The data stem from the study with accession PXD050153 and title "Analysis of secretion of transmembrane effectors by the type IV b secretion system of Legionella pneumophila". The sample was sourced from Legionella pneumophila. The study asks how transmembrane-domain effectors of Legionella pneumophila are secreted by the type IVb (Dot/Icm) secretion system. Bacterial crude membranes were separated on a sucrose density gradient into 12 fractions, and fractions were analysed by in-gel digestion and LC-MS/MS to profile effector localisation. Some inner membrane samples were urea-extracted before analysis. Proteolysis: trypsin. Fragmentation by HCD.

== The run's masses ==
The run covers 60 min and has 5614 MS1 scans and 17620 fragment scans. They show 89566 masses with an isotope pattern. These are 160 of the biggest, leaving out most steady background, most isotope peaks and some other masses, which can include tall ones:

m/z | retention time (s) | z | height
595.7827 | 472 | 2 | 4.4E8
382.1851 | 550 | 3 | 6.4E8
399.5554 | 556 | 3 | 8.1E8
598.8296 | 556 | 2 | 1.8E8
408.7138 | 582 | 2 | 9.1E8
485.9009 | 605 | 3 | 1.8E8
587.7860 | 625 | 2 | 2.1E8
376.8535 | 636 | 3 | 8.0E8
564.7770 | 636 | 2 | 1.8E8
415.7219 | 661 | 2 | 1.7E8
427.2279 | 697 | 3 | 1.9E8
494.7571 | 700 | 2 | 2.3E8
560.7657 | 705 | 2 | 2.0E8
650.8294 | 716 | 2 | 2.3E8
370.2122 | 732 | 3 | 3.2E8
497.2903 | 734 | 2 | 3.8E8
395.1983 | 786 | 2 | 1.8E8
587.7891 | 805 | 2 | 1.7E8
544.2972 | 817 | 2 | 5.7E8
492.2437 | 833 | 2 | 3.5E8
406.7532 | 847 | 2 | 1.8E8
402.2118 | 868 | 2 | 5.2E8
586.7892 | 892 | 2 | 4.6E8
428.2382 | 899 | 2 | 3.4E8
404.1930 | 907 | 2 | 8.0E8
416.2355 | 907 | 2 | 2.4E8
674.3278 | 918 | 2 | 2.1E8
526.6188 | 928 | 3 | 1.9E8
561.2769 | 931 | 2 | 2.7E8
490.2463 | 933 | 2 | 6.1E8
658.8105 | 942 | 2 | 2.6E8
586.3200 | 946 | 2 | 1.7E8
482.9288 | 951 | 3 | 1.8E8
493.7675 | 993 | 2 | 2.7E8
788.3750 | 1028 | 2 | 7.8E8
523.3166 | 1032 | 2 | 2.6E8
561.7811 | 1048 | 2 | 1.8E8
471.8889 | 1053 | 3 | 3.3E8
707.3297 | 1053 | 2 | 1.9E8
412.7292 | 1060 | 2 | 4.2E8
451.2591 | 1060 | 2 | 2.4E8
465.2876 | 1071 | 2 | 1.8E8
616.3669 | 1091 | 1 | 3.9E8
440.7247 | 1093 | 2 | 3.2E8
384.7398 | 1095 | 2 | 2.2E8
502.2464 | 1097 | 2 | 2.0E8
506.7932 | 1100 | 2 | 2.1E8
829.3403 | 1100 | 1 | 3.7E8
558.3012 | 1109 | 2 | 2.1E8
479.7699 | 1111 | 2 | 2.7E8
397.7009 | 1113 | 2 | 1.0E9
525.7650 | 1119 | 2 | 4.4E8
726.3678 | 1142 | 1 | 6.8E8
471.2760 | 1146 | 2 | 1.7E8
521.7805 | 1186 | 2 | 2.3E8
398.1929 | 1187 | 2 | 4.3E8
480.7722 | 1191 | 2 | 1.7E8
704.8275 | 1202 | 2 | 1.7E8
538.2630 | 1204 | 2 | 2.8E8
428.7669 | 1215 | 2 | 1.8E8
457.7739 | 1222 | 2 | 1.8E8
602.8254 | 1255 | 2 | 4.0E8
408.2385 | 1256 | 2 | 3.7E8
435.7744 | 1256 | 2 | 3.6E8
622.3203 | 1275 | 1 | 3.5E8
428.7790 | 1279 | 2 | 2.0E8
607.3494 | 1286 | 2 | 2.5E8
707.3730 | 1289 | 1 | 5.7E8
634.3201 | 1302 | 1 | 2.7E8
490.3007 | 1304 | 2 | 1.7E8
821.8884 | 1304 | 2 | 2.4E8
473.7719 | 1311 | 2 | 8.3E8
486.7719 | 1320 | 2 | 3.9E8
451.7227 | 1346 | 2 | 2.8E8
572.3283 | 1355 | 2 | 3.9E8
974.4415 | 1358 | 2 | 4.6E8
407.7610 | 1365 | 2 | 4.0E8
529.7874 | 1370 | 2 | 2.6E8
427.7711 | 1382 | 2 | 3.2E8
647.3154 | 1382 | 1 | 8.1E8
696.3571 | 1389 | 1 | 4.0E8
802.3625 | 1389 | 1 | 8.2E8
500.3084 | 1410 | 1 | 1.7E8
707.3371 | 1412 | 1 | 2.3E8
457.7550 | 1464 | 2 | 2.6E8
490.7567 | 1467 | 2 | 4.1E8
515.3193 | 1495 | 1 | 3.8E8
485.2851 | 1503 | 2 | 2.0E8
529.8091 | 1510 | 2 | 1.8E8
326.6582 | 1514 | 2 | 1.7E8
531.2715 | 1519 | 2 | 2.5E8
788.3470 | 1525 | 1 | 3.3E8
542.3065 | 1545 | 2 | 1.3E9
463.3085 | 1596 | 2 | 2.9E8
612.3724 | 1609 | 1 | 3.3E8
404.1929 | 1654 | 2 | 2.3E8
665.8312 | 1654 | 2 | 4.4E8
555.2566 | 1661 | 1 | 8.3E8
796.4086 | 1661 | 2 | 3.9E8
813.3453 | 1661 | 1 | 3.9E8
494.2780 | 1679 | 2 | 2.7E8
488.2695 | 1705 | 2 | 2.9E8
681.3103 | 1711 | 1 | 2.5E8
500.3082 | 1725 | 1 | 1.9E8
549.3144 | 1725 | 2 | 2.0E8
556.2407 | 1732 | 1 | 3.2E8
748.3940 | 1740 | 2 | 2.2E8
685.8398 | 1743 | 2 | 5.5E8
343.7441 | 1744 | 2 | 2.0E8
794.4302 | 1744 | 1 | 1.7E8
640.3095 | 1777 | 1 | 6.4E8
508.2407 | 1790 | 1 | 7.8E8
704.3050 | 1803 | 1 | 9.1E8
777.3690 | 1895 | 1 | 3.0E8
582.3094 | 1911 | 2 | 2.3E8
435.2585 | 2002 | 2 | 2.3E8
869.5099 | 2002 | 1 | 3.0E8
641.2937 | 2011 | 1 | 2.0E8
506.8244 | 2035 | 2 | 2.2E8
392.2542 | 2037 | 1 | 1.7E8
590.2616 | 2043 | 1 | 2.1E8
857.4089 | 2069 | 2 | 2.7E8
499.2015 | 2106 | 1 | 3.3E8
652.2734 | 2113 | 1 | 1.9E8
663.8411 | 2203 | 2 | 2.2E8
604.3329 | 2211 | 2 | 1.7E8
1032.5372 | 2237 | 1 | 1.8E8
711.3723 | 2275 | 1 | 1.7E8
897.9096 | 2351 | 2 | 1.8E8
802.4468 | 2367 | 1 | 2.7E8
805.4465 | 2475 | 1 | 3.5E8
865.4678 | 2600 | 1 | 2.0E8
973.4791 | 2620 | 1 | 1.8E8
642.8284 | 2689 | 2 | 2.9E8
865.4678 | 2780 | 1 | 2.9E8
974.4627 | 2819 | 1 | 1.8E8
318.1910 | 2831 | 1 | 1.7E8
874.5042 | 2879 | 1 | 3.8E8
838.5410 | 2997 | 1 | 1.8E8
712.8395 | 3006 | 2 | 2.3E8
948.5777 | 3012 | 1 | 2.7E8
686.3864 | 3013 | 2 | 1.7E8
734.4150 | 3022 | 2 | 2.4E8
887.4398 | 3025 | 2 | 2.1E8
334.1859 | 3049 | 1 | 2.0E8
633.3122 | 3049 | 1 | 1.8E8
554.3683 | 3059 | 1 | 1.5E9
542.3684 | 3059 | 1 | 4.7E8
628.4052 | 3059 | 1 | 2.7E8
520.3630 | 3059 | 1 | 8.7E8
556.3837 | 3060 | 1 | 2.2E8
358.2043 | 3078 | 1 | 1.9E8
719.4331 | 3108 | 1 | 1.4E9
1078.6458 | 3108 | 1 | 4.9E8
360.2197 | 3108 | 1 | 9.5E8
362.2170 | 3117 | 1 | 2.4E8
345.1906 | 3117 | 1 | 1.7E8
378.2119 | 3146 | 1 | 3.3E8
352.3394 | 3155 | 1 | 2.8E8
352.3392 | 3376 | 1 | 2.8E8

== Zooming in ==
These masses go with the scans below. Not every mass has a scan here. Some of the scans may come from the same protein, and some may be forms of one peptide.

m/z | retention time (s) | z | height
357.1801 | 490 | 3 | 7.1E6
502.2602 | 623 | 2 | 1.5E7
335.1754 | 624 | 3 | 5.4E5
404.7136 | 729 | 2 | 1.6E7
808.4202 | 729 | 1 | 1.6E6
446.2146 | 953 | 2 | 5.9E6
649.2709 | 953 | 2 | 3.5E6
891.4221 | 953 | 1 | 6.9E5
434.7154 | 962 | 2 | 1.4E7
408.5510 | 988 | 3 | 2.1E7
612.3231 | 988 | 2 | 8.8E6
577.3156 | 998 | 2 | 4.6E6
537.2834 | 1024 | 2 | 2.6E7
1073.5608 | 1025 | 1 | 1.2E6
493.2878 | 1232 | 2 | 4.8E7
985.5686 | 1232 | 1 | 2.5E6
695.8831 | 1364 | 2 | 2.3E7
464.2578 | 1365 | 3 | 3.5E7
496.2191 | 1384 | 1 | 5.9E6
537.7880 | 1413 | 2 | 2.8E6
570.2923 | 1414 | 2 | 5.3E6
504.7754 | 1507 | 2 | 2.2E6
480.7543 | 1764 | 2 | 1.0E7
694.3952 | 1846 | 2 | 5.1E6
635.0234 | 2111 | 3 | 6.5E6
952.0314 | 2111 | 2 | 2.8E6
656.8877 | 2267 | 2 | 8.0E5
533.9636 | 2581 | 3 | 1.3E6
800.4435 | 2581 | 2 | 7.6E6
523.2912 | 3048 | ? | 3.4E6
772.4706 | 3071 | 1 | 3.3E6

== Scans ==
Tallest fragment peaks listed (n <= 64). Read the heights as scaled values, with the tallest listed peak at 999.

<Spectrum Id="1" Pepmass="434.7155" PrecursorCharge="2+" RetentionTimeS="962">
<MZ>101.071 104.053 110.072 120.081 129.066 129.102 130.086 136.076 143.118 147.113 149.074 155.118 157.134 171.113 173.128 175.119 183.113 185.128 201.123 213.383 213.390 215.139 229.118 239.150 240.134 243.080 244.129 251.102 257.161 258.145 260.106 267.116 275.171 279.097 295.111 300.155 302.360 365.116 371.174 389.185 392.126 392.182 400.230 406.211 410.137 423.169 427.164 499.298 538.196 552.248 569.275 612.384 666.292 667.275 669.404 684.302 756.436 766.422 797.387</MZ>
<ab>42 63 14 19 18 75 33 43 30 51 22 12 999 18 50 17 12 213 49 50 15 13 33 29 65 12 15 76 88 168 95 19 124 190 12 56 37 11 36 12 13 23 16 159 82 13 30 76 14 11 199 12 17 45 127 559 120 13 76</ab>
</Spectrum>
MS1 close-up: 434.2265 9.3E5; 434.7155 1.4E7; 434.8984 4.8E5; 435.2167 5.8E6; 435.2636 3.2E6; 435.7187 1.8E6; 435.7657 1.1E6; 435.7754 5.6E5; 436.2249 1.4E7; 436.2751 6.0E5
Assignment: ALDYMQK (99%)
What each peak is: 147.113 y1+, 275.171 y2+, 406.211 y3+, 569.275 y4+, 684.302 y5+, 797.387 y6+, 185.128 b2+, 300.155 b3+, 129.102 y1-H2O+, 130.086 y1-NH3+, 257.161 y2-H2O+, 258.145 y2-NH3+, 389.185 y3-NH3+, 552.248 y4-NH3+, 666.292 y5-H2O+, 667.275 y5-NH3+, 157.134 a2+, 201.123 int LD-CO, 229.118 int LD, 251.102 int DY-CO, 260.106 int MQ, 267.116 int YM-CO, 279.097 int DY, 295.111 int YM, 392.182 int LDY, 410.137 int DYM, 423.169 int YMQ, 538.196 int DYMQ, 101.071 imm. Q, 104.053 imm. M, 136.076 imm. Y

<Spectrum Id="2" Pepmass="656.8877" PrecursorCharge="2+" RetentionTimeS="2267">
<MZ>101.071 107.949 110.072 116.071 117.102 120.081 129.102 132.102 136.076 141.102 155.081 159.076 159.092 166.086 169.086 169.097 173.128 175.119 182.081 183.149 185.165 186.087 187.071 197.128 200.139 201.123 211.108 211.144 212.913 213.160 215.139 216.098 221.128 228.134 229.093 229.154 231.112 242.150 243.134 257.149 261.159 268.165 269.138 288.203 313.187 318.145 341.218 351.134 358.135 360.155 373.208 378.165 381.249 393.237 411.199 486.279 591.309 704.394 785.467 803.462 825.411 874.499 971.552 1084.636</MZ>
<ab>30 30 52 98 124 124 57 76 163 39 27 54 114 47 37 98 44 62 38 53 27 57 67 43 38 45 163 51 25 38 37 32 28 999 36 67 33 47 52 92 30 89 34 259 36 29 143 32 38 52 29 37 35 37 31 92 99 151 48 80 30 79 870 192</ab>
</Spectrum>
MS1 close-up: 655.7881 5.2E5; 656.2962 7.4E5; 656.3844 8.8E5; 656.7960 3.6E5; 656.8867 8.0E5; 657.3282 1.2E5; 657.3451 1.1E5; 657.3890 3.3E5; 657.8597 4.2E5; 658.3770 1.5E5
Assignment: VQLPAVISTDLR via the M+1 peak (99%)
What each peak is: 175.119 y1+, 288.203 y2+, 591.309 y5+, 704.394 y6+, 803.462 y7+, 874.499 y8+, 971.552 y9+, 486.279 y9++, 1084.636 y10+, 228.134 b2+, 341.218 b3+, 211.108 b2-NH3+, 200.139 a2+, 141.102 int PA-CO, 169.097 int PA, 173.128 int IS-CO, 183.149 int LP-CO, 185.165 int VI-CO, 201.123 int IS, 211.144 int LP, 213.160 int VI, 242.150 int QL, 268.165 int PAV, 381.249 int LPAV, 101.071 imm. Q

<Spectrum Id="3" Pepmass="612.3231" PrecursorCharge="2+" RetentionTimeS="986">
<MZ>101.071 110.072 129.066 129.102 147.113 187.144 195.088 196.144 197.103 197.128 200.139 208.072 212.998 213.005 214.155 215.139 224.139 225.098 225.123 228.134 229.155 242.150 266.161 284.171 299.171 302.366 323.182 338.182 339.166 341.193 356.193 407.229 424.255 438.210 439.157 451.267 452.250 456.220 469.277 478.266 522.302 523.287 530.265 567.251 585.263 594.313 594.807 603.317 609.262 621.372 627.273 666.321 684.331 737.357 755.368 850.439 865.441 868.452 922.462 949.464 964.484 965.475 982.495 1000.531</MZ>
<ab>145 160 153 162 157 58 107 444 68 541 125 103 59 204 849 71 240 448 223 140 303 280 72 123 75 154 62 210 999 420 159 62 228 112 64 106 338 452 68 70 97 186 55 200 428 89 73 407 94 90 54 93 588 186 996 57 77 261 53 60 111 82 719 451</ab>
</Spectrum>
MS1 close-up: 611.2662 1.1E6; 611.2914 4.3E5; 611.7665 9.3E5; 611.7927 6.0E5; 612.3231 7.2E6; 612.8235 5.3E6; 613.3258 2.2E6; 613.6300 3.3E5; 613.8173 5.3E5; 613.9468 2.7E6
Assignment: QINLAVEN[Deamidated]GHK (99%)
What each peak is: 147.113 y1+, 284.171 y2+, 341.193 y3+, 456.220 y4+, 585.263 y5+, 684.331 y6+, 755.368 y7+, 868.452 y8+, 982.495 y9+, 242.150 b2+, 356.193 b3+, 469.277 b4+, 129.102 y1-H2O+, 266.161 y2-H2O+, 323.182 y3-H2O+, 438.210 y4-H2O+, 567.251 y5-H2O+, 666.321 y6-H2O+, 737.357 y7-H2O+, 850.439 y8-H2O+, 964.484 y9-H2O+, 965.475 y9-NH3+, 224.139 b2-H2O+, 225.123 b2-NH3+, 338.182 b3-H2O+, 339.166 b3-NH3+, 451.267 b4-H2O+, 452.250 b4-NH3+, 522.302 b5-H2O+, 523.287 b5-NH3+, 621.372 b6-H2O+, 865.441 b8-H2O+, 922.462 b9-H2O+, 530.265 b10-H2O++, 101.071 a1+, 214.155 a2+, 603.317 precursor-H2O++, 195.088 int GH, 200.139 int IN-CO, 228.134 int IN, 299.171 int NLA, 439.157 int EN[Deamidated]GH, 110.072 imm. H

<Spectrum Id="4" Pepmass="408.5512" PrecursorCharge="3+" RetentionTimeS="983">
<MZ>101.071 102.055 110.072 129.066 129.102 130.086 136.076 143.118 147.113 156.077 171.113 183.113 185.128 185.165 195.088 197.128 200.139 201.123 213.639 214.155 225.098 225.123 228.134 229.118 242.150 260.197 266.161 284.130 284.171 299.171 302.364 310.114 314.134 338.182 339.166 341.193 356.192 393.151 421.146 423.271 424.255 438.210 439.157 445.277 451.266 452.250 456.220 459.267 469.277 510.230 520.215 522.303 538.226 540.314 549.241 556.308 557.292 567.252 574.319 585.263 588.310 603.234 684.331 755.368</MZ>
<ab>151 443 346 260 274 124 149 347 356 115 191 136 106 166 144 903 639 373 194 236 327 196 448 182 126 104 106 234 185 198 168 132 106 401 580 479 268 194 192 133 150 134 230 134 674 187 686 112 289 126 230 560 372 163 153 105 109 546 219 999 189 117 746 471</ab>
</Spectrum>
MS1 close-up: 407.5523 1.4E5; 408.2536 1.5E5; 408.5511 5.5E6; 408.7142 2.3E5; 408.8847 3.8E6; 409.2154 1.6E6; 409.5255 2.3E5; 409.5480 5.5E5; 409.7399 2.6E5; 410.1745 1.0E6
Same neutral mass as scan 3, at another charge and at about the same time. Recurring here: scan 3's b4+, y1+, y2+, y3+, y4+, y5+, y6+ and y7+.
Assignment: QINLAVEN[Deamidated]GHK (99%)
What each peak is: 147.113 y1+, 284.171 y2+, 341.193 y3+, 456.220 y4+, 585.263 y5+, 684.331 y6+, 755.368 y7+, 242.150 b2+, 356.192 b3+, 469.277 b4+, 540.314 b5+, 129.102 y1-H2O+, 130.086 y1-NH3+, 266.161 y2-H2O+, 438.210 y4-H2O+, 567.252 y5-H2O+, 284.130 y5-H2O++, 225.123 b2-NH3+, 338.182 b3-H2O+, 339.166 b3-NH3+, 451.266 b4-H2O+, 452.250 b4-NH3+, 522.303 b5-H2O+, 101.071 a1+, 214.155 a2+, 143.118 int AV-CO, 171.113 int AV, 185.128 int LA, 195.088 int GH, 200.139 int IN-CO, 201.123 int VE-CO, 228.134 int IN, 229.118 int VE, 299.171 int NLA, 310.114 int N[Deamidated]GH, 439.157 int EN[Deamidated]GH, 102.055 imm. E, 110.072 imm. H

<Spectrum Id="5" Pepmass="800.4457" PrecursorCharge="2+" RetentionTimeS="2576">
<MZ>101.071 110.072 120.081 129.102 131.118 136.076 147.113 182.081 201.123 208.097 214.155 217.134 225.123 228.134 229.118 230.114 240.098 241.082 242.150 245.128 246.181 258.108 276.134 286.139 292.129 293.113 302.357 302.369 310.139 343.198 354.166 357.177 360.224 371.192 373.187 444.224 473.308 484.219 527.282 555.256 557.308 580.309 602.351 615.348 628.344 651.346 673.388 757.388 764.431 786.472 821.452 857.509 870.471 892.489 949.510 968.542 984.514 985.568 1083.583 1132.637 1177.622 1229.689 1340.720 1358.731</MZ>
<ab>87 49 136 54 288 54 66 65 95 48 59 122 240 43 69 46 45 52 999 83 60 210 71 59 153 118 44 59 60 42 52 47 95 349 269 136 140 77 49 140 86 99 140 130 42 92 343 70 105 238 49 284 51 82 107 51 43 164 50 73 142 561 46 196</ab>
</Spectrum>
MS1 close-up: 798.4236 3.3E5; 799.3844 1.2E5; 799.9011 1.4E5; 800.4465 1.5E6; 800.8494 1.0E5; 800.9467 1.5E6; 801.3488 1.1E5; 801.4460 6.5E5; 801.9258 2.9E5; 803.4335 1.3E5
Assignment: IQEPFQAIAELNVK (90%)
What each peak is: 147.113 y1+, 246.181 y2+, 360.224 y3+, 473.308 y4+, 602.351 y5+, 673.388 y6+, 786.472 y7+, 857.509 y8+, 985.568 y9+, 1132.637 y10+, 1229.689 y11+, 615.348 y11++, 1358.731 y12+, 242.150 b2+, 371.192 b3+, 129.102 y1-H2O+, 968.542 y9-NH3+, 1340.720 y12-H2O+, 225.123 b2-NH3+, 354.166 b3-NH3+, 214.155 a2+, 343.198 a3+, 217.134 int PF-CO, 228.134 int LN, 230.114 int QE-CO, 240.098 int QE-H2O, 245.128 int PF, 258.108 int QE, 276.134 int FQ, 357.177 int ELN, 373.187 int PFQ, 444.224 int PFQA, 557.308 int PFQAI, 628.344 int PFQAIA, 101.071 imm. Q, 120.081 imm. F

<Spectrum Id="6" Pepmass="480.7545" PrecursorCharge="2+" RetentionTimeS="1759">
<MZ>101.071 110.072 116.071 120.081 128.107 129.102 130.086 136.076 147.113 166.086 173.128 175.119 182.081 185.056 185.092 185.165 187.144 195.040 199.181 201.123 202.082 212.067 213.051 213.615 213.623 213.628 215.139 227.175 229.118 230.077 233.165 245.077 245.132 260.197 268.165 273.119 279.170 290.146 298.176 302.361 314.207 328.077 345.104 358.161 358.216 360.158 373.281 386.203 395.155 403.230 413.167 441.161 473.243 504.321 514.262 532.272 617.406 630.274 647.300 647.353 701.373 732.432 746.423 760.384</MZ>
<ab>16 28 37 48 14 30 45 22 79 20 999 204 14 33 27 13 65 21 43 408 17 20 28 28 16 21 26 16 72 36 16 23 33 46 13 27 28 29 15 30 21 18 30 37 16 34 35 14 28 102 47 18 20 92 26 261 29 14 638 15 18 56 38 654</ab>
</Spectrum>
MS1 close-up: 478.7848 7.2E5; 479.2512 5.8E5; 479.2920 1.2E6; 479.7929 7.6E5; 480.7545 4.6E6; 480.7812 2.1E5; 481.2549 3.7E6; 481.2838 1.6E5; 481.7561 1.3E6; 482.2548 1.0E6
Assignment: no confident match

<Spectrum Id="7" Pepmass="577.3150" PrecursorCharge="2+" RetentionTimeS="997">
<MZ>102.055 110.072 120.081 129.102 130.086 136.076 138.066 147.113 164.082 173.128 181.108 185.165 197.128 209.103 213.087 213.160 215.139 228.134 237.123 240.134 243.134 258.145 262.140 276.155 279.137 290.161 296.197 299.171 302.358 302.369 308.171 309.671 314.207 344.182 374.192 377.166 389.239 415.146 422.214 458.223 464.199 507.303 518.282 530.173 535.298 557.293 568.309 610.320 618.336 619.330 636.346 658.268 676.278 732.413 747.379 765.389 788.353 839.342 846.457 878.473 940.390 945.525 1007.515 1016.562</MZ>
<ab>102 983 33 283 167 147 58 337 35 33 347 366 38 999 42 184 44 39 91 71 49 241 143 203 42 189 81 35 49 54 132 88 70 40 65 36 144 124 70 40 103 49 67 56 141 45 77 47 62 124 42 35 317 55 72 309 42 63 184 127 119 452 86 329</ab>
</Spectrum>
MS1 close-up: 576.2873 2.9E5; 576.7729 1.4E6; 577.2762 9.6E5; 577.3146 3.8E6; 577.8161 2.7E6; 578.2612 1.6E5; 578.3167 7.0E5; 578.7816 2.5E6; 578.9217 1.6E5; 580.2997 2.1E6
Assignment: HAVNITEIEK (99%)
What each peak is: 147.113 y1+, 276.155 y2+, 389.239 y3+, 518.282 y4+, 619.330 y5+, 732.413 y6+, 846.457 y7+, 945.525 y8+, 1016.562 y9+, 209.103 b2+, 308.171 b3+, 422.214 b4+, 535.298 b5+, 636.346 b6+, 765.389 b7+, 878.473 b8+, 1007.515 b9+, 129.102 y1-H2O+, 130.086 y1-NH3+, 258.145 y2-H2O+, 290.161 b3-H2O+, 618.336 b6-H2O+, 309.671 b6-H2O++, 747.379 b7-H2O+, 374.192 b7-H2O++, 181.108 a2+, 507.303 a5+, 568.309 precursor-H2O++, 197.128 int IT-H2O, 215.139 int IT, 228.134 int NI, 243.134 int EI, 344.182 int ITE, 458.223 int NITE, 102.055 imm. E, 110.072 imm. H

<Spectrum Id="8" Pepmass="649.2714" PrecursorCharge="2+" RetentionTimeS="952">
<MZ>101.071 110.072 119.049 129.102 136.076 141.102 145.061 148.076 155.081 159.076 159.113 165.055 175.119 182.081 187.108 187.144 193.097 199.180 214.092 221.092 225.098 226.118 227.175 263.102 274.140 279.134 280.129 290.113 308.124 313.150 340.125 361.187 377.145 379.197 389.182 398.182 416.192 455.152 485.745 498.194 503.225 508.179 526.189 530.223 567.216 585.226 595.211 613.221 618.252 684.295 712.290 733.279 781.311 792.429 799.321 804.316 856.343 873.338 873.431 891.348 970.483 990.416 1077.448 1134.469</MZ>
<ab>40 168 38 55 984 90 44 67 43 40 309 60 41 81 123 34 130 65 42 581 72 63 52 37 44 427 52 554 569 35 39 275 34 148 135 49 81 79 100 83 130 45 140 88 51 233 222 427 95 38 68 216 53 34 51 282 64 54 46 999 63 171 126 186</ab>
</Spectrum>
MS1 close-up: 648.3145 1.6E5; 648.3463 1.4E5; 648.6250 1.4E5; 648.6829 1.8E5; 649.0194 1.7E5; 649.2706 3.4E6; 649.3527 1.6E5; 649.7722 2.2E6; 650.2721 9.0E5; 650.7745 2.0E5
Assignment: YGSVSADDSHPY (99%)
What each peak is: 182.081 y1+, 279.134 y2+, 416.192 y3+, 503.225 y4+, 618.252 y5+, 733.279 y6+, 804.316 y7+, 891.348 y8+, 990.416 y9+, 1077.448 y10+, 1134.469 y11+, 221.092 b2+, 308.124 b3+, 398.182 y3-H2O+, 873.338 y8-H2O+, 530.223 y10-H2O++, 290.113 b3-H2O+, 389.182 b4-H2O+, 193.097 a2+, 280.129 a3+, 145.061 int GS, 159.076 int SA, 159.113 int SV-CO, 187.108 int SV, 225.098 int SH, 274.140 int SVS, 340.125 int DSH, 455.152 int DDSH, 110.072 imm. H, 136.076 imm. Y

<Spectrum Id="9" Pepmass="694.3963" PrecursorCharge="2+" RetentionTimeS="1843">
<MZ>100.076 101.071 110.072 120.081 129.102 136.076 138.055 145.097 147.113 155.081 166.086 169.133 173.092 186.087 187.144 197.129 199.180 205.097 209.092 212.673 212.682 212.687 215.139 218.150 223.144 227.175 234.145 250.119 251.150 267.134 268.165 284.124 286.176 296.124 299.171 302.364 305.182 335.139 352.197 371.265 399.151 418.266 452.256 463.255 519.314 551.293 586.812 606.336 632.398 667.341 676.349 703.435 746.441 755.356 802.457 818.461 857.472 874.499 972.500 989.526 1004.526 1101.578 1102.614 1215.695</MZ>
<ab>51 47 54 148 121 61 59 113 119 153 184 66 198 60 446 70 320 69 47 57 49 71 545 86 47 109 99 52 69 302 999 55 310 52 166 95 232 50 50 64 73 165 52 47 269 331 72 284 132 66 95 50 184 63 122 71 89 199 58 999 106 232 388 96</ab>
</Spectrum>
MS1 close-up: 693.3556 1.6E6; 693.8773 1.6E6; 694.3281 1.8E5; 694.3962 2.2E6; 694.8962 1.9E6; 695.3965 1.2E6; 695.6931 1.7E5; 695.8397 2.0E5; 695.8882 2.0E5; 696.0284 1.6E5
Assignment: ATLIDQNLTLSAK (99%)
What each peak is: 147.113 y1+, 218.150 y2+, 305.182 y3+, 418.266 y4+, 519.314 y5+, 632.398 y6+, 746.441 y7+, 874.499 y8+, 989.526 y9+, 1102.614 y10+, 1215.695 y11+, 173.092 b2+, 286.176 b3+, 129.102 y1-H2O+, 857.472 y8-NH3+, 972.500 y9-NH3+, 155.081 b2-H2O+, 268.165 b3-H2O+, 145.097 a2+, 187.144 int TL-CO, 197.129 int TL-H2O, 199.180 int LI-CO, 215.139 int TL, 227.175 int LI, 101.071 imm. Q

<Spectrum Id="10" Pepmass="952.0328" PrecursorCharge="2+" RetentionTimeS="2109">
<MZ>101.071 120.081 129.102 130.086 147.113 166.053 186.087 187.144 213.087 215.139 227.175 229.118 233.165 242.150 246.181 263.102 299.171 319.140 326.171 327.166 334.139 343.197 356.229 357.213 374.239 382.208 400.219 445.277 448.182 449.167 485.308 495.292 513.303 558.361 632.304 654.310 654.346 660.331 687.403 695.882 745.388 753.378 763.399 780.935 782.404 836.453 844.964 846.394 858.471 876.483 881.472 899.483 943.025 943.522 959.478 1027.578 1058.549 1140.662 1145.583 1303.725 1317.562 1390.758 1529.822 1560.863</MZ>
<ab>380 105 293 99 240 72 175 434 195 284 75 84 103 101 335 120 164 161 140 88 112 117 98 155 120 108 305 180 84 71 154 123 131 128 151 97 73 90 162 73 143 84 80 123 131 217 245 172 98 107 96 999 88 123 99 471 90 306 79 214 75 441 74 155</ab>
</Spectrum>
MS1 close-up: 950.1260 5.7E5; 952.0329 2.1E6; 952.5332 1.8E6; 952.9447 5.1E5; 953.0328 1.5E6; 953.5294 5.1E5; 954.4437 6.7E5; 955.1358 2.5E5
Assignment: TLQGLSYLKPDELAQVK (99%)
What each peak is: 147.113 y1+, 246.181 y2+, 374.239 y3+, 445.277 y4+, 558.361 y5+, 687.403 y6+, 899.483 y8+, 1027.578 y9+, 1140.662 y10+, 1303.725 y11+, 1390.758 y12+, 695.882 y12++, 1560.863 y14+, 780.935 y14++, 844.964 y15++, 215.139 b2+, 343.197 b3+, 400.219 b4+, 513.303 b5+, 763.399 b7+, 876.483 b8+, 1529.822 b14+, 129.102 y1-H2O+, 130.086 y1-NH3+, 356.229 y3-H2O+, 357.213 y3-NH3+, 881.472 y8-H2O+, 836.453 y15-NH3++, 326.171 b3-NH3+, 382.208 b4-H2O+, 495.292 b5-H2O+, 745.388 b7-H2O+, 858.471 b8-H2O+, 187.144 a2+, 485.308 a5+, 943.025 precursor-H2O++, 943.522 precursor-NH3++, 186.087 int QG, 213.087 int PD, 242.150 int LQ, 299.171 int LQG, 654.310 int PDELAQ, 101.071 imm. Q

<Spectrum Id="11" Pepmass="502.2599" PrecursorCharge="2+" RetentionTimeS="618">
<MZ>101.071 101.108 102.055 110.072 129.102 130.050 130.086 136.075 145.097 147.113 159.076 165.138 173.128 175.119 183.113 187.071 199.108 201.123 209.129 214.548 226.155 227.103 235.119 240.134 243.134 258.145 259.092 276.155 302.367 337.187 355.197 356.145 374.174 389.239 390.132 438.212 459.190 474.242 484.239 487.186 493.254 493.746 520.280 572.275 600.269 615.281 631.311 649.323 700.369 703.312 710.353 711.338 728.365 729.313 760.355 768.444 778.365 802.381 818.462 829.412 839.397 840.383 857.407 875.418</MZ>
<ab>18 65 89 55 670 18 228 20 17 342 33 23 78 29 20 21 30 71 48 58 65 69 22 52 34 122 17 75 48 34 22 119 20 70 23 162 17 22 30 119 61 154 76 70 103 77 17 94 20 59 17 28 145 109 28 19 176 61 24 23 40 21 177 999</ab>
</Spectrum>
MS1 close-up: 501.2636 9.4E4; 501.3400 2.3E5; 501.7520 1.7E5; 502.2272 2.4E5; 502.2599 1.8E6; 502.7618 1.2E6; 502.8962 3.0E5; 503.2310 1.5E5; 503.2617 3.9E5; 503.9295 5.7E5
Assignment: KPEEMLEK (99%)
What each peak is: 147.113 y1+, 276.155 y2+, 389.239 y3+, 520.280 y4+, 649.323 y5+, 778.365 y6+, 875.418 y7+, 438.212 y7++, 226.155 b2+, 355.197 b3+, 484.239 b4+, 615.281 b5+, 728.365 b6+, 857.407 b7+, 129.102 y1-H2O+, 130.086 y1-NH3+, 258.145 y2-H2O+, 631.311 y5-H2O+, 760.355 y6-H2O+, 209.129 b2-NH3+, 337.187 b3-H2O+, 710.353 b6-H2O+, 711.338 b6-NH3+, 839.397 b7-H2O+, 840.383 b7-NH3+, 101.108 a1+, 700.369 a6+, 829.412 a7+, 493.254 precursor-H2O++, 493.746 precursor-NH3++, 199.108 int PE-CO, 227.103 int PE, 243.134 int LE, 259.092 int EE, 356.145 int PEE, 374.174 int EML, 390.132 int EEM, 487.186 int PEEM, 600.269 int PEEML, 729.313 int PEEMLE, 102.055 imm. E

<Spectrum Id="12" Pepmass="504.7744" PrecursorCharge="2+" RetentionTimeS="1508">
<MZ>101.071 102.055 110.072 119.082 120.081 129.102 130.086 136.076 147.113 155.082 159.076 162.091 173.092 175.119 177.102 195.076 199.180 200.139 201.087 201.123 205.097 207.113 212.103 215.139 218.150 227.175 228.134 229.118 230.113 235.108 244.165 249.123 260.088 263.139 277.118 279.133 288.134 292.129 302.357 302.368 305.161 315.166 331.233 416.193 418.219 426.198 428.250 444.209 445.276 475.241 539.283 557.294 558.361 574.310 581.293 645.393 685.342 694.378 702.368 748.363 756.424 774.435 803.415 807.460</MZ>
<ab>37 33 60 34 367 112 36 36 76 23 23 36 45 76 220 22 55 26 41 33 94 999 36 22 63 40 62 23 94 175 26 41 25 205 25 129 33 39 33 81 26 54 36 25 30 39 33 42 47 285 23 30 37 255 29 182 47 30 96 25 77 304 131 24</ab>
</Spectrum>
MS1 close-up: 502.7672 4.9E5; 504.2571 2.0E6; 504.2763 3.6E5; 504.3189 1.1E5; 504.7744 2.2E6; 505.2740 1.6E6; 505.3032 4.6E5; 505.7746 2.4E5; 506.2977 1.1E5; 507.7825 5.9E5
Assignment: SFESLNIAK (98%)
What each peak is: 147.113 y1+, 218.150 y2+, 331.233 y3+, 445.276 y4+, 558.361 y5+, 645.393 y6+, 774.435 y7+, 235.108 b2+, 129.102 y1-H2O+, 130.086 y1-NH3+, 200.139 y2-H2O+, 201.123 y2-NH3+, 428.250 y4-NH3+, 756.424 y7-H2O+, 207.113 a2+, 228.134 int LN, 249.123 int FE-CO, 277.118 int FE, 315.166 int SLN, 444.209 int ESLN, 102.055 imm. E, 120.081 imm. F

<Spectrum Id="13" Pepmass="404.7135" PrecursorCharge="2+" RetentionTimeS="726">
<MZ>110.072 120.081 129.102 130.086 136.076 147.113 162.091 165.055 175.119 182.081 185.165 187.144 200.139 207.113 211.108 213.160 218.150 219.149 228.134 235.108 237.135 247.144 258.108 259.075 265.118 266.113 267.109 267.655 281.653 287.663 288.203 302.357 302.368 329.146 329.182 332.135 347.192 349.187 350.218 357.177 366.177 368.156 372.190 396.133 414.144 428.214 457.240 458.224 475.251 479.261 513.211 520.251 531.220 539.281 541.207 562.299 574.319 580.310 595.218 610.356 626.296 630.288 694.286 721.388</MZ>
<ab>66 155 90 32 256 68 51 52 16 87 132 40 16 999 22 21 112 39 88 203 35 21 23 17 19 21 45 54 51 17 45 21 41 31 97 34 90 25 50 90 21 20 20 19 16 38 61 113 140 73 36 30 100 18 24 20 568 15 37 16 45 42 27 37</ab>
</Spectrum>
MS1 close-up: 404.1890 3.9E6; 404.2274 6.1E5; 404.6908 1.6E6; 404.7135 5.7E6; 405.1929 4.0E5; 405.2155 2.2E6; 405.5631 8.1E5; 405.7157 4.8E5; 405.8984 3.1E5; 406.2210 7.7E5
Assignment: SFVQEAK (99%)
What each peak is: 147.113 y1+, 218.150 y2+, 347.192 y3+, 475.251 y4+, 574.319 y5+, 287.663 y5++, 721.388 y6+, 235.108 b2+, 129.102 y1-H2O+, 130.086 y1-NH3+, 200.139 y2-H2O+, 329.182 y3-H2O+, 457.240 y4-H2O+, 458.224 y4-NH3+, 207.113 a2+, 219.149 int FV-CO, 228.134 int VQ, 247.144 int FV, 258.108 int QE, 329.146 int QEA, 357.177 int VQE, 428.214 int VQEA, 120.081 imm. F

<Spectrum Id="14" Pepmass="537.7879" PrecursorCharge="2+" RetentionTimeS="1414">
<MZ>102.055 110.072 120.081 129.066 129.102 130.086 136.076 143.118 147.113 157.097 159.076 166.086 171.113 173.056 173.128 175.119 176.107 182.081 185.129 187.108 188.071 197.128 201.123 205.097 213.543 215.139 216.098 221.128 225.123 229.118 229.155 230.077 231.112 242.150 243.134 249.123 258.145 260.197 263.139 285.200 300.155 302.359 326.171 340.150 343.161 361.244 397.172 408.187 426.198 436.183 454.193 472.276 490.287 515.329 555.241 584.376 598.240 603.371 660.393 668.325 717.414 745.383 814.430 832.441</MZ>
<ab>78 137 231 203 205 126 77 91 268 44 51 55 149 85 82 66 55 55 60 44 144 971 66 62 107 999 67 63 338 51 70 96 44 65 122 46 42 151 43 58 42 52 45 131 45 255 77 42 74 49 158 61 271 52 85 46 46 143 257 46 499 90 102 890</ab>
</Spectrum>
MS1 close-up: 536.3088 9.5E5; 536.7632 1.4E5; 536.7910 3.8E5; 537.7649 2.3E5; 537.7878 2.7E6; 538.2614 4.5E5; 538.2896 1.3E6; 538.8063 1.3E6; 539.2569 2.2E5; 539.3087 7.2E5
Assignment: EIDGGLETLK (99%)
What each peak is: 147.113 y1+, 260.197 y2+, 361.244 y3+, 490.287 y4+, 603.371 y5+, 660.393 y6+, 717.414 y7+, 832.441 y8+, 243.134 b2+, 129.102 y1-H2O+, 130.086 y1-NH3+, 472.276 y4-H2O+, 814.430 y8-H2O+, 225.123 b2-H2O+, 340.150 b3-H2O+, 397.172 b4-H2O+, 454.193 b5-H2O+, 102.055 a1+, 215.139 a2+, 143.118 int GL-CO, 171.113 int GL, 173.056 int DG, 201.123 int ID-CO, 229.118 int ID, 230.077 int DGG, 300.155 int GLE, 343.161 int IDGG

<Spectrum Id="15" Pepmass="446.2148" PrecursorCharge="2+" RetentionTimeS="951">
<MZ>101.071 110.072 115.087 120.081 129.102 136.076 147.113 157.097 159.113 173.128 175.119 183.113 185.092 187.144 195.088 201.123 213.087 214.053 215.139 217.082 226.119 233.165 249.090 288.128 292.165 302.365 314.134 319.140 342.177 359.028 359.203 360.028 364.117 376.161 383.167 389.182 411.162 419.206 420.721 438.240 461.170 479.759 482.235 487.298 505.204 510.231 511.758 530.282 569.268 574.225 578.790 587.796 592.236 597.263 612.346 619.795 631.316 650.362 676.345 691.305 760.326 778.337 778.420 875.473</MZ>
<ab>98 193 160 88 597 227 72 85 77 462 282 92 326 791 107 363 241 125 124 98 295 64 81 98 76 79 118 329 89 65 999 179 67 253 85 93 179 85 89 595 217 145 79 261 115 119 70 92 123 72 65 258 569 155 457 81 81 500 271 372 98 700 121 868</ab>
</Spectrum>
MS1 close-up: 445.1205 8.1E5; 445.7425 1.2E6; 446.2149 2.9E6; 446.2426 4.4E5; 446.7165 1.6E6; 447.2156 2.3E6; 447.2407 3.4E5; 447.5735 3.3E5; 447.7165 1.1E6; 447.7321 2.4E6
Assignment: ISVSEGHY (99%)
What each peak is: 319.140 y2+, 376.161 y3+, 505.204 y4+, 592.236 y5+, 691.305 y6+, 778.337 y7+, 201.123 b2+, 574.225 y5-H2O+, 760.326 y7-H2O+, 183.113 b2-H2O+, 173.128 a2+, 411.162 int SEGH, 110.072 imm. H, 136.076 imm. Y

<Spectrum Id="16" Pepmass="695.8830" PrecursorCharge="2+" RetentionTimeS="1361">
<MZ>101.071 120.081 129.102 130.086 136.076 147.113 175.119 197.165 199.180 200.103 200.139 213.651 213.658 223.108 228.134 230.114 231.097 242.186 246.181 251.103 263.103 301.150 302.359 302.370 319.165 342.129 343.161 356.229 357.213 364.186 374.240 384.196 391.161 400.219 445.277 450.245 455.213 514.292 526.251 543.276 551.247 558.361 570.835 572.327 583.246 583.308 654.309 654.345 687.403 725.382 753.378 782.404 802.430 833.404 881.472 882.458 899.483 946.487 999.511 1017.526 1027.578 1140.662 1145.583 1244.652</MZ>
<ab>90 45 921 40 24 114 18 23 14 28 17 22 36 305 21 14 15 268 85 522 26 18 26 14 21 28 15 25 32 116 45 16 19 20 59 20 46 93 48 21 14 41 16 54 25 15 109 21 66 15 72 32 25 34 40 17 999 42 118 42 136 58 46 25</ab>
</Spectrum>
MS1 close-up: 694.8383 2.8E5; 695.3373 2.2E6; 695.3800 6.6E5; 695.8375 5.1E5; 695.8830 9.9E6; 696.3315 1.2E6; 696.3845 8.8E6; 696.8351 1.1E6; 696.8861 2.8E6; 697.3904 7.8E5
Relative to scan 10, the neutral mass is about 512.30 Da lighter. The peaks in common include scan 10's y2+, y3+, y4+, y5+, y6+, y8+, y9+ and y10+. Shifted by that mass: scan 10's b7+ to 251.103 (b2+ here), b8+ to 364.186 (b3+ here), b14+ to 1017.526 (b9+ here).
Assignment: SYLKPDELAQVK (99%)
What each peak is: 147.113 y1+, 246.181 y2+, 374.240 y3+, 445.277 y4+, 558.361 y5+, 687.403 y6+, 802.430 y7+, 899.483 y8+, 450.245 y8++, 1027.578 y9+, 514.292 y9++, 1140.662 y10+, 570.835 y10++, 251.103 b2+, 364.186 b3+, 833.404 b7+, 946.487 b8+, 1017.526 b9+, 1145.583 b10+, 1244.652 b11+, 129.102 y1-H2O+, 130.086 y1-NH3+, 356.229 y3-H2O+, 357.213 y3-NH3+, 881.472 y8-H2O+, 882.458 y8-NH3+, 999.511 b9-H2O+, 223.108 a2+, 200.103 int AQ, 200.139 int QV-CO, 228.134 int QV, 242.186 int LK, 342.129 int PDE, 455.213 int PDEL, 526.251 int PDELA, 654.309 int PDELAQ, 101.071 imm. Q, 136.076 imm. Y

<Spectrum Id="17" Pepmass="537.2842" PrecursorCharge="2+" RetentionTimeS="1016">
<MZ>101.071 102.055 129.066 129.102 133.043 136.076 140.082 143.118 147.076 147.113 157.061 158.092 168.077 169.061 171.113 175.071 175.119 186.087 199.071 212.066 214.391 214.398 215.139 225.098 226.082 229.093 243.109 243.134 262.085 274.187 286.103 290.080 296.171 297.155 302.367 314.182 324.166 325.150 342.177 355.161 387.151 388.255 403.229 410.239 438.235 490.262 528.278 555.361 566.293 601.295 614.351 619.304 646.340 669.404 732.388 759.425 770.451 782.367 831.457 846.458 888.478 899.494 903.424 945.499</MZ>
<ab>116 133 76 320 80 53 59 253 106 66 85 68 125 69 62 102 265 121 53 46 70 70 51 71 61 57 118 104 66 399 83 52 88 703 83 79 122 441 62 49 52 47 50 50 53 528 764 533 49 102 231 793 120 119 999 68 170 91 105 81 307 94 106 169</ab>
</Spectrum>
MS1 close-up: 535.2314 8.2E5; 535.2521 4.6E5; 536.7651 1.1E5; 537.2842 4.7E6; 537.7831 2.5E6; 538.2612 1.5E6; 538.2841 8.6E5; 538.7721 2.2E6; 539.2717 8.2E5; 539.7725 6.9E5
Assignment: SSETNPGLLR (99%)
What each peak is: 175.119 y1+, 555.361 y5+, 669.404 y6+, 770.451 y7+, 899.494 y8+, 175.071 b2+, 158.092 y1-NH3+, 157.061 b2-H2O+, 286.103 b3-H2O+, 387.151 b4-H2O+, 147.076 a2+, 528.278 precursor-H2O++, 102.055 imm. E

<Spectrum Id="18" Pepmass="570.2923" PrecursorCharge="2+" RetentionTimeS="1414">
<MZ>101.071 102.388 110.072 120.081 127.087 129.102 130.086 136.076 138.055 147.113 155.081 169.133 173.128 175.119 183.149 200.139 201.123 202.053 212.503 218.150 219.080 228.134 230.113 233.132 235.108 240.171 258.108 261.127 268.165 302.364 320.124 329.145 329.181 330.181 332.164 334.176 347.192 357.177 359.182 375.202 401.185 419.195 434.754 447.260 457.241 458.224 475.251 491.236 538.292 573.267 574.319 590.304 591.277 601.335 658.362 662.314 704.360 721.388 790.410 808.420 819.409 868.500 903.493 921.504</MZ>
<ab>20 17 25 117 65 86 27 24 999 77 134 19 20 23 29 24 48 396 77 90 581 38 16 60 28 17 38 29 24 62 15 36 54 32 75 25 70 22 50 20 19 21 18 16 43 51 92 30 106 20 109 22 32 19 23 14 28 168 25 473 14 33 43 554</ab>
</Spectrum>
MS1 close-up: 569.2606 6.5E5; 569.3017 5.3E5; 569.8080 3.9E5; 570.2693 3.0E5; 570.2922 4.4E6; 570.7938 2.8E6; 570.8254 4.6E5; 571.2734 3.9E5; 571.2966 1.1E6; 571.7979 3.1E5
Relative to scan 13, this peptide measures about 331.16 Da heavier. The peaks in common include that scan's y1+, y2+, y3+, y4+, y5+ and y6+.
Assignment: AM[Oxidation]LSFVQEAK (99%)
What each peak is: 147.113 y1+, 218.150 y2+, 347.192 y3+, 475.251 y4+, 574.319 y5+, 721.388 y6+, 808.420 y7+, 921.504 y8+, 219.080 b2+, 332.164 b3+, 419.195 b4+, 129.102 y1-H2O+, 130.086 y1-NH3+, 200.139 y2-H2O+, 201.123 y2-NH3+, 329.181 y3-H2O+, 457.241 y4-H2O+, 458.224 y4-NH3+, 704.360 y6-NH3+, 790.410 y7-H2O+, 903.493 y8-H2O+, 155.081 b2-CH4SO+, 268.165 b3-CH4SO+, 401.185 b4-H2O+, 601.335 b6-CH4SO+, 538.292 precursor-CH4SO++, 228.134 int VQ, 230.113 int QE-CO, 233.132 int M[Oxidation]L-CO, 235.108 int SF, 258.108 int QE, 261.127 int M[Oxidation]L, 329.145 int QEA, 334.176 int SFV, 357.177 int VQE, 375.202 int FVQ, 447.260 int LSFV, 101.071 imm. Q, 120.081 imm. F

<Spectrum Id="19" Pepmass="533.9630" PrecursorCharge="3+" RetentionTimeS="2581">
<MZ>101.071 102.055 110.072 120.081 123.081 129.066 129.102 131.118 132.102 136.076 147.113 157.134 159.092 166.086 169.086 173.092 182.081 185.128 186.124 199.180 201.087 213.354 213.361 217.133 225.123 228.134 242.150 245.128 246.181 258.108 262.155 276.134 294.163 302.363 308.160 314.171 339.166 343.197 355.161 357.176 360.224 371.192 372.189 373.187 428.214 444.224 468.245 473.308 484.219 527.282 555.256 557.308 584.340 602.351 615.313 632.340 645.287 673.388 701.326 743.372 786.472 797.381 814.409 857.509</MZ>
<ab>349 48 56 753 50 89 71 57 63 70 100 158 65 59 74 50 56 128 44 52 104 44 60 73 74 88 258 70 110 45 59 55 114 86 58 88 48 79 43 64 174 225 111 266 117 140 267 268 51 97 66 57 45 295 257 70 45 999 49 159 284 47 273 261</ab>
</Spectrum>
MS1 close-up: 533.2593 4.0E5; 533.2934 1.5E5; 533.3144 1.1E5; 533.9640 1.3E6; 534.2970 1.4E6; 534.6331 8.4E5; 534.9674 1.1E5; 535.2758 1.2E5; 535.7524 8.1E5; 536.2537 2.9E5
Same neutral mass as scan 5, in a different charge state and at about the same time. Shared peaks include scan 5's y1+, y2+, y3+, y4+, y5+, y6+, y7+ and y8+.
Assignment: IQEPFQAIAELNVK (99%)
What each peak is: 147.113 y1+, 246.181 y2+, 360.224 y3+, 473.308 y4+, 602.351 y5+, 673.388 y6+, 786.472 y7+, 857.509 y8+, 242.150 b2+, 371.192 b3+, 468.245 b4+, 615.313 b5+, 743.372 b6+, 814.409 b7+, 129.102 y1-H2O+, 584.340 y5-H2O+, 225.123 b2-NH3+, 797.381 b7-NH3+, 343.197 a3+, 157.134 int AI-CO, 173.092 int AE-CO, 185.128 int AI, 201.087 int AE, 217.133 int PF-CO, 228.134 int LN, 245.128 int PF, 258.108 int QE, 276.134 int FQ, 314.171 int IAE, 339.166 int ELN-H2O, 355.161 int QEP, 357.176 int ELN, 373.187 int PFQ, 428.214 int AELN, 444.224 int PFQA, 557.308 int PFQAI, 101.071 imm. Q, 102.055 imm. E, 120.081 imm. F

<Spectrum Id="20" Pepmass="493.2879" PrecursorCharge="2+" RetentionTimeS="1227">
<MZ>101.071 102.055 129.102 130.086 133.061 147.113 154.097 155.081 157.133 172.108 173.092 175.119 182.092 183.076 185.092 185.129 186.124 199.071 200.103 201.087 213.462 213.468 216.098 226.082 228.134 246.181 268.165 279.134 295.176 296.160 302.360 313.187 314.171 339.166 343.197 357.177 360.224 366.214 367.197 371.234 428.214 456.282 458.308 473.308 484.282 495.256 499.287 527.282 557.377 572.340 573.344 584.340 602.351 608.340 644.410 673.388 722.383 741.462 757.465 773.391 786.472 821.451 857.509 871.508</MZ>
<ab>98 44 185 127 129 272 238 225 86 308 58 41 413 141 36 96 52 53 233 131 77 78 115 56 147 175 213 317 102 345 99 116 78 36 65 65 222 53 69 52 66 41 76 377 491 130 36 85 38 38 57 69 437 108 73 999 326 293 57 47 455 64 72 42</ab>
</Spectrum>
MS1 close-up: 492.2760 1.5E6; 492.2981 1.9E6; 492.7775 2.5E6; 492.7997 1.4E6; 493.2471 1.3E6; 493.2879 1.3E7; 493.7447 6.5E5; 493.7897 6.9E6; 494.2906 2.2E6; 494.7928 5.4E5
Against scan 19, the neutral mass is about 614.31 Da lighter. Recurring here: scan 19's y1+, y2+, y3+, y4+, y5+, y6+, y7+ and y8+. Moved by the same mass: scan 19's b7+ to 200.103 (b2+ here).
Assignment: QAIAELNVK (99%)
What each peak is: 147.113 y1+, 246.181 y2+, 360.224 y3+, 473.308 y4+, 602.351 y5+, 673.388 y6+, 786.472 y7+, 857.509 y8+, 200.103 b2+, 313.187 b3+, 129.102 y1-H2O+, 130.086 y1-NH3+, 343.197 y3-NH3+, 456.282 y4-NH3+, 584.340 y5-H2O+, 182.092 b2-H2O+, 183.076 b2-NH3+, 295.176 b3-H2O+, 296.160 b3-NH3+, 366.214 b4-H2O+, 367.197 b4-NH3+, 495.256 b5-H2O+, 608.340 b6-H2O+, 722.383 b7-H2O+, 821.451 b8-H2O+, 101.071 a1+, 172.108 a2+, 484.282 precursor-H2O++, 157.133 int AI-CO, 173.092 int AE-CO, 185.129 int AI, 201.087 int AE, 228.134 int LN, 314.171 int IAE, 339.166 int ELN-H2O, 357.177 int ELN, 428.214 int AELN, 102.055 imm. E

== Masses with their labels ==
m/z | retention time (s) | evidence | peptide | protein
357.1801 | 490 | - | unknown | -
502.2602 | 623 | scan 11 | KPEEMLEK | Phasin family protein (A0AAN5PJ90)
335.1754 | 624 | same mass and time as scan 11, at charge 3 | KPEEMLEK | Phasin family protein (A0AAN5PJ90)
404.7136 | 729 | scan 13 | SFVQEAK | Phasin family protein (A0AAN5PJ90)
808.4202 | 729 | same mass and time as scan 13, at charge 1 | SFVQEAK | Phasin family protein (A0AAN5PJ90)
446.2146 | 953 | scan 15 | ISVSEGHY | Cation transporter (A0AAN5PHP8)
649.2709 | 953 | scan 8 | YGSVSADDSHPY | Cation transporter (A0AAN5PHP8)
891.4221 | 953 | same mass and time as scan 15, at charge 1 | ISVSEGHY | Cation transporter (A0AAN5PHP8)
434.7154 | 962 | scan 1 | ALDYMQK | Phasin family protein (A0AAN5PJ90)
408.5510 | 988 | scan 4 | QINLAVEN[Deamidated]GHK | Phasin family protein (A0AAN5PJ90)
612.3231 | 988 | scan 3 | QINLAVEN[Deamidated]GHK | Phasin family protein (A0AAN5PJ90)
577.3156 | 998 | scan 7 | HAVNITEIEK | Secreted protein (A0A128V5Z0)
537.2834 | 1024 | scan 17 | SSETNPGLLR | Secreted protein (A0A128V5Z0)
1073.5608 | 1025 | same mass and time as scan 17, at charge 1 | SSETNPGLLR | Secreted protein (A0A128V5Z0)
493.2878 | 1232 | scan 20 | QAIAELNVK | Phasin family protein (A0AAN5PJ90)
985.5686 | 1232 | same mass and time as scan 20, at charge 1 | QAIAELNVK | Phasin family protein (A0AAN5PJ90)
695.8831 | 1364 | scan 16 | SYLKPDELAQVK | Phasin family protein (A0AAN5PJ90)
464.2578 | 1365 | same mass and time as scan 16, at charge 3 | SYLKPDELAQVK | Phasin family protein (A0AAN5PJ90)
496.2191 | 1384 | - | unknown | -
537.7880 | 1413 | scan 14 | EIDGGLETLK | Electron transfer flavoprotein subunit beta (A0AAP8XYQ8)
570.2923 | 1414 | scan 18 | AM[Oxidation]LSFVQEAK | Phasin family protein (A0AAN5PJ90)
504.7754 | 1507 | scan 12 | SFESLNIAK | Electron transfer flavoprotein subunit beta (A0AAP8XYQ8)
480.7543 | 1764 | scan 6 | unknown | -
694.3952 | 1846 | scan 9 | ATLIDQNLTLSAK | Secreted protein (A0A128V5Z0)
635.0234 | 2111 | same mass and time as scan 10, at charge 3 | TLQGLSYLKPDELAQVK | Phasin family protein (A0AAN5PJ90)
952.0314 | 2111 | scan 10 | TLQGLSYLKPDELAQVK | Phasin family protein (A0AAN5PJ90)
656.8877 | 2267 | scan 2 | VQLPAVISTDLR via the M+1 peak | Electron transfer flavoprotein subunit beta (A0AAP8XYQ8)
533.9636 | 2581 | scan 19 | IQEPFQAIAELNVK | Phasin family protein (A0AAN5PJ90)
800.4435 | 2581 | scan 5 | IQEPFQAIAELNVK | Phasin family protein (A0AAN5PJ90)
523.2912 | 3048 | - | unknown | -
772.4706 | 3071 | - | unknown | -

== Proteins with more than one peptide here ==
- Scans 1, 3, 4, 5, 10, 11, 13, 16, 18, 19 and 20: 9 peptides of Phasin family protein (JBJ86_08120, A0AAN5PJ90). These scans cover residues 37-93 and 101-110 of its 118 residues.
- Scans 2, 12 and 14: 3 peptides of Electron transfer flavoprotein subunit beta (JBJ86_05305, A0AAP8XYQ8). These scans cover residues 91-99 and 158-179 of its 249 residues.
- Scans 7, 9 and 17: 3 peptides of Secreted protein (JBJ86_11810, A0A128V5Z0). These scans cover residues 33-45, 56-65 and 98-107 of its 175 residues.
- Scans 8 and 15: 2 peptides of Cation transporter (JBJ86_09680, A0AAN5PHP8). These scans cover residues 70-81 and 263-270 of its 387 residues.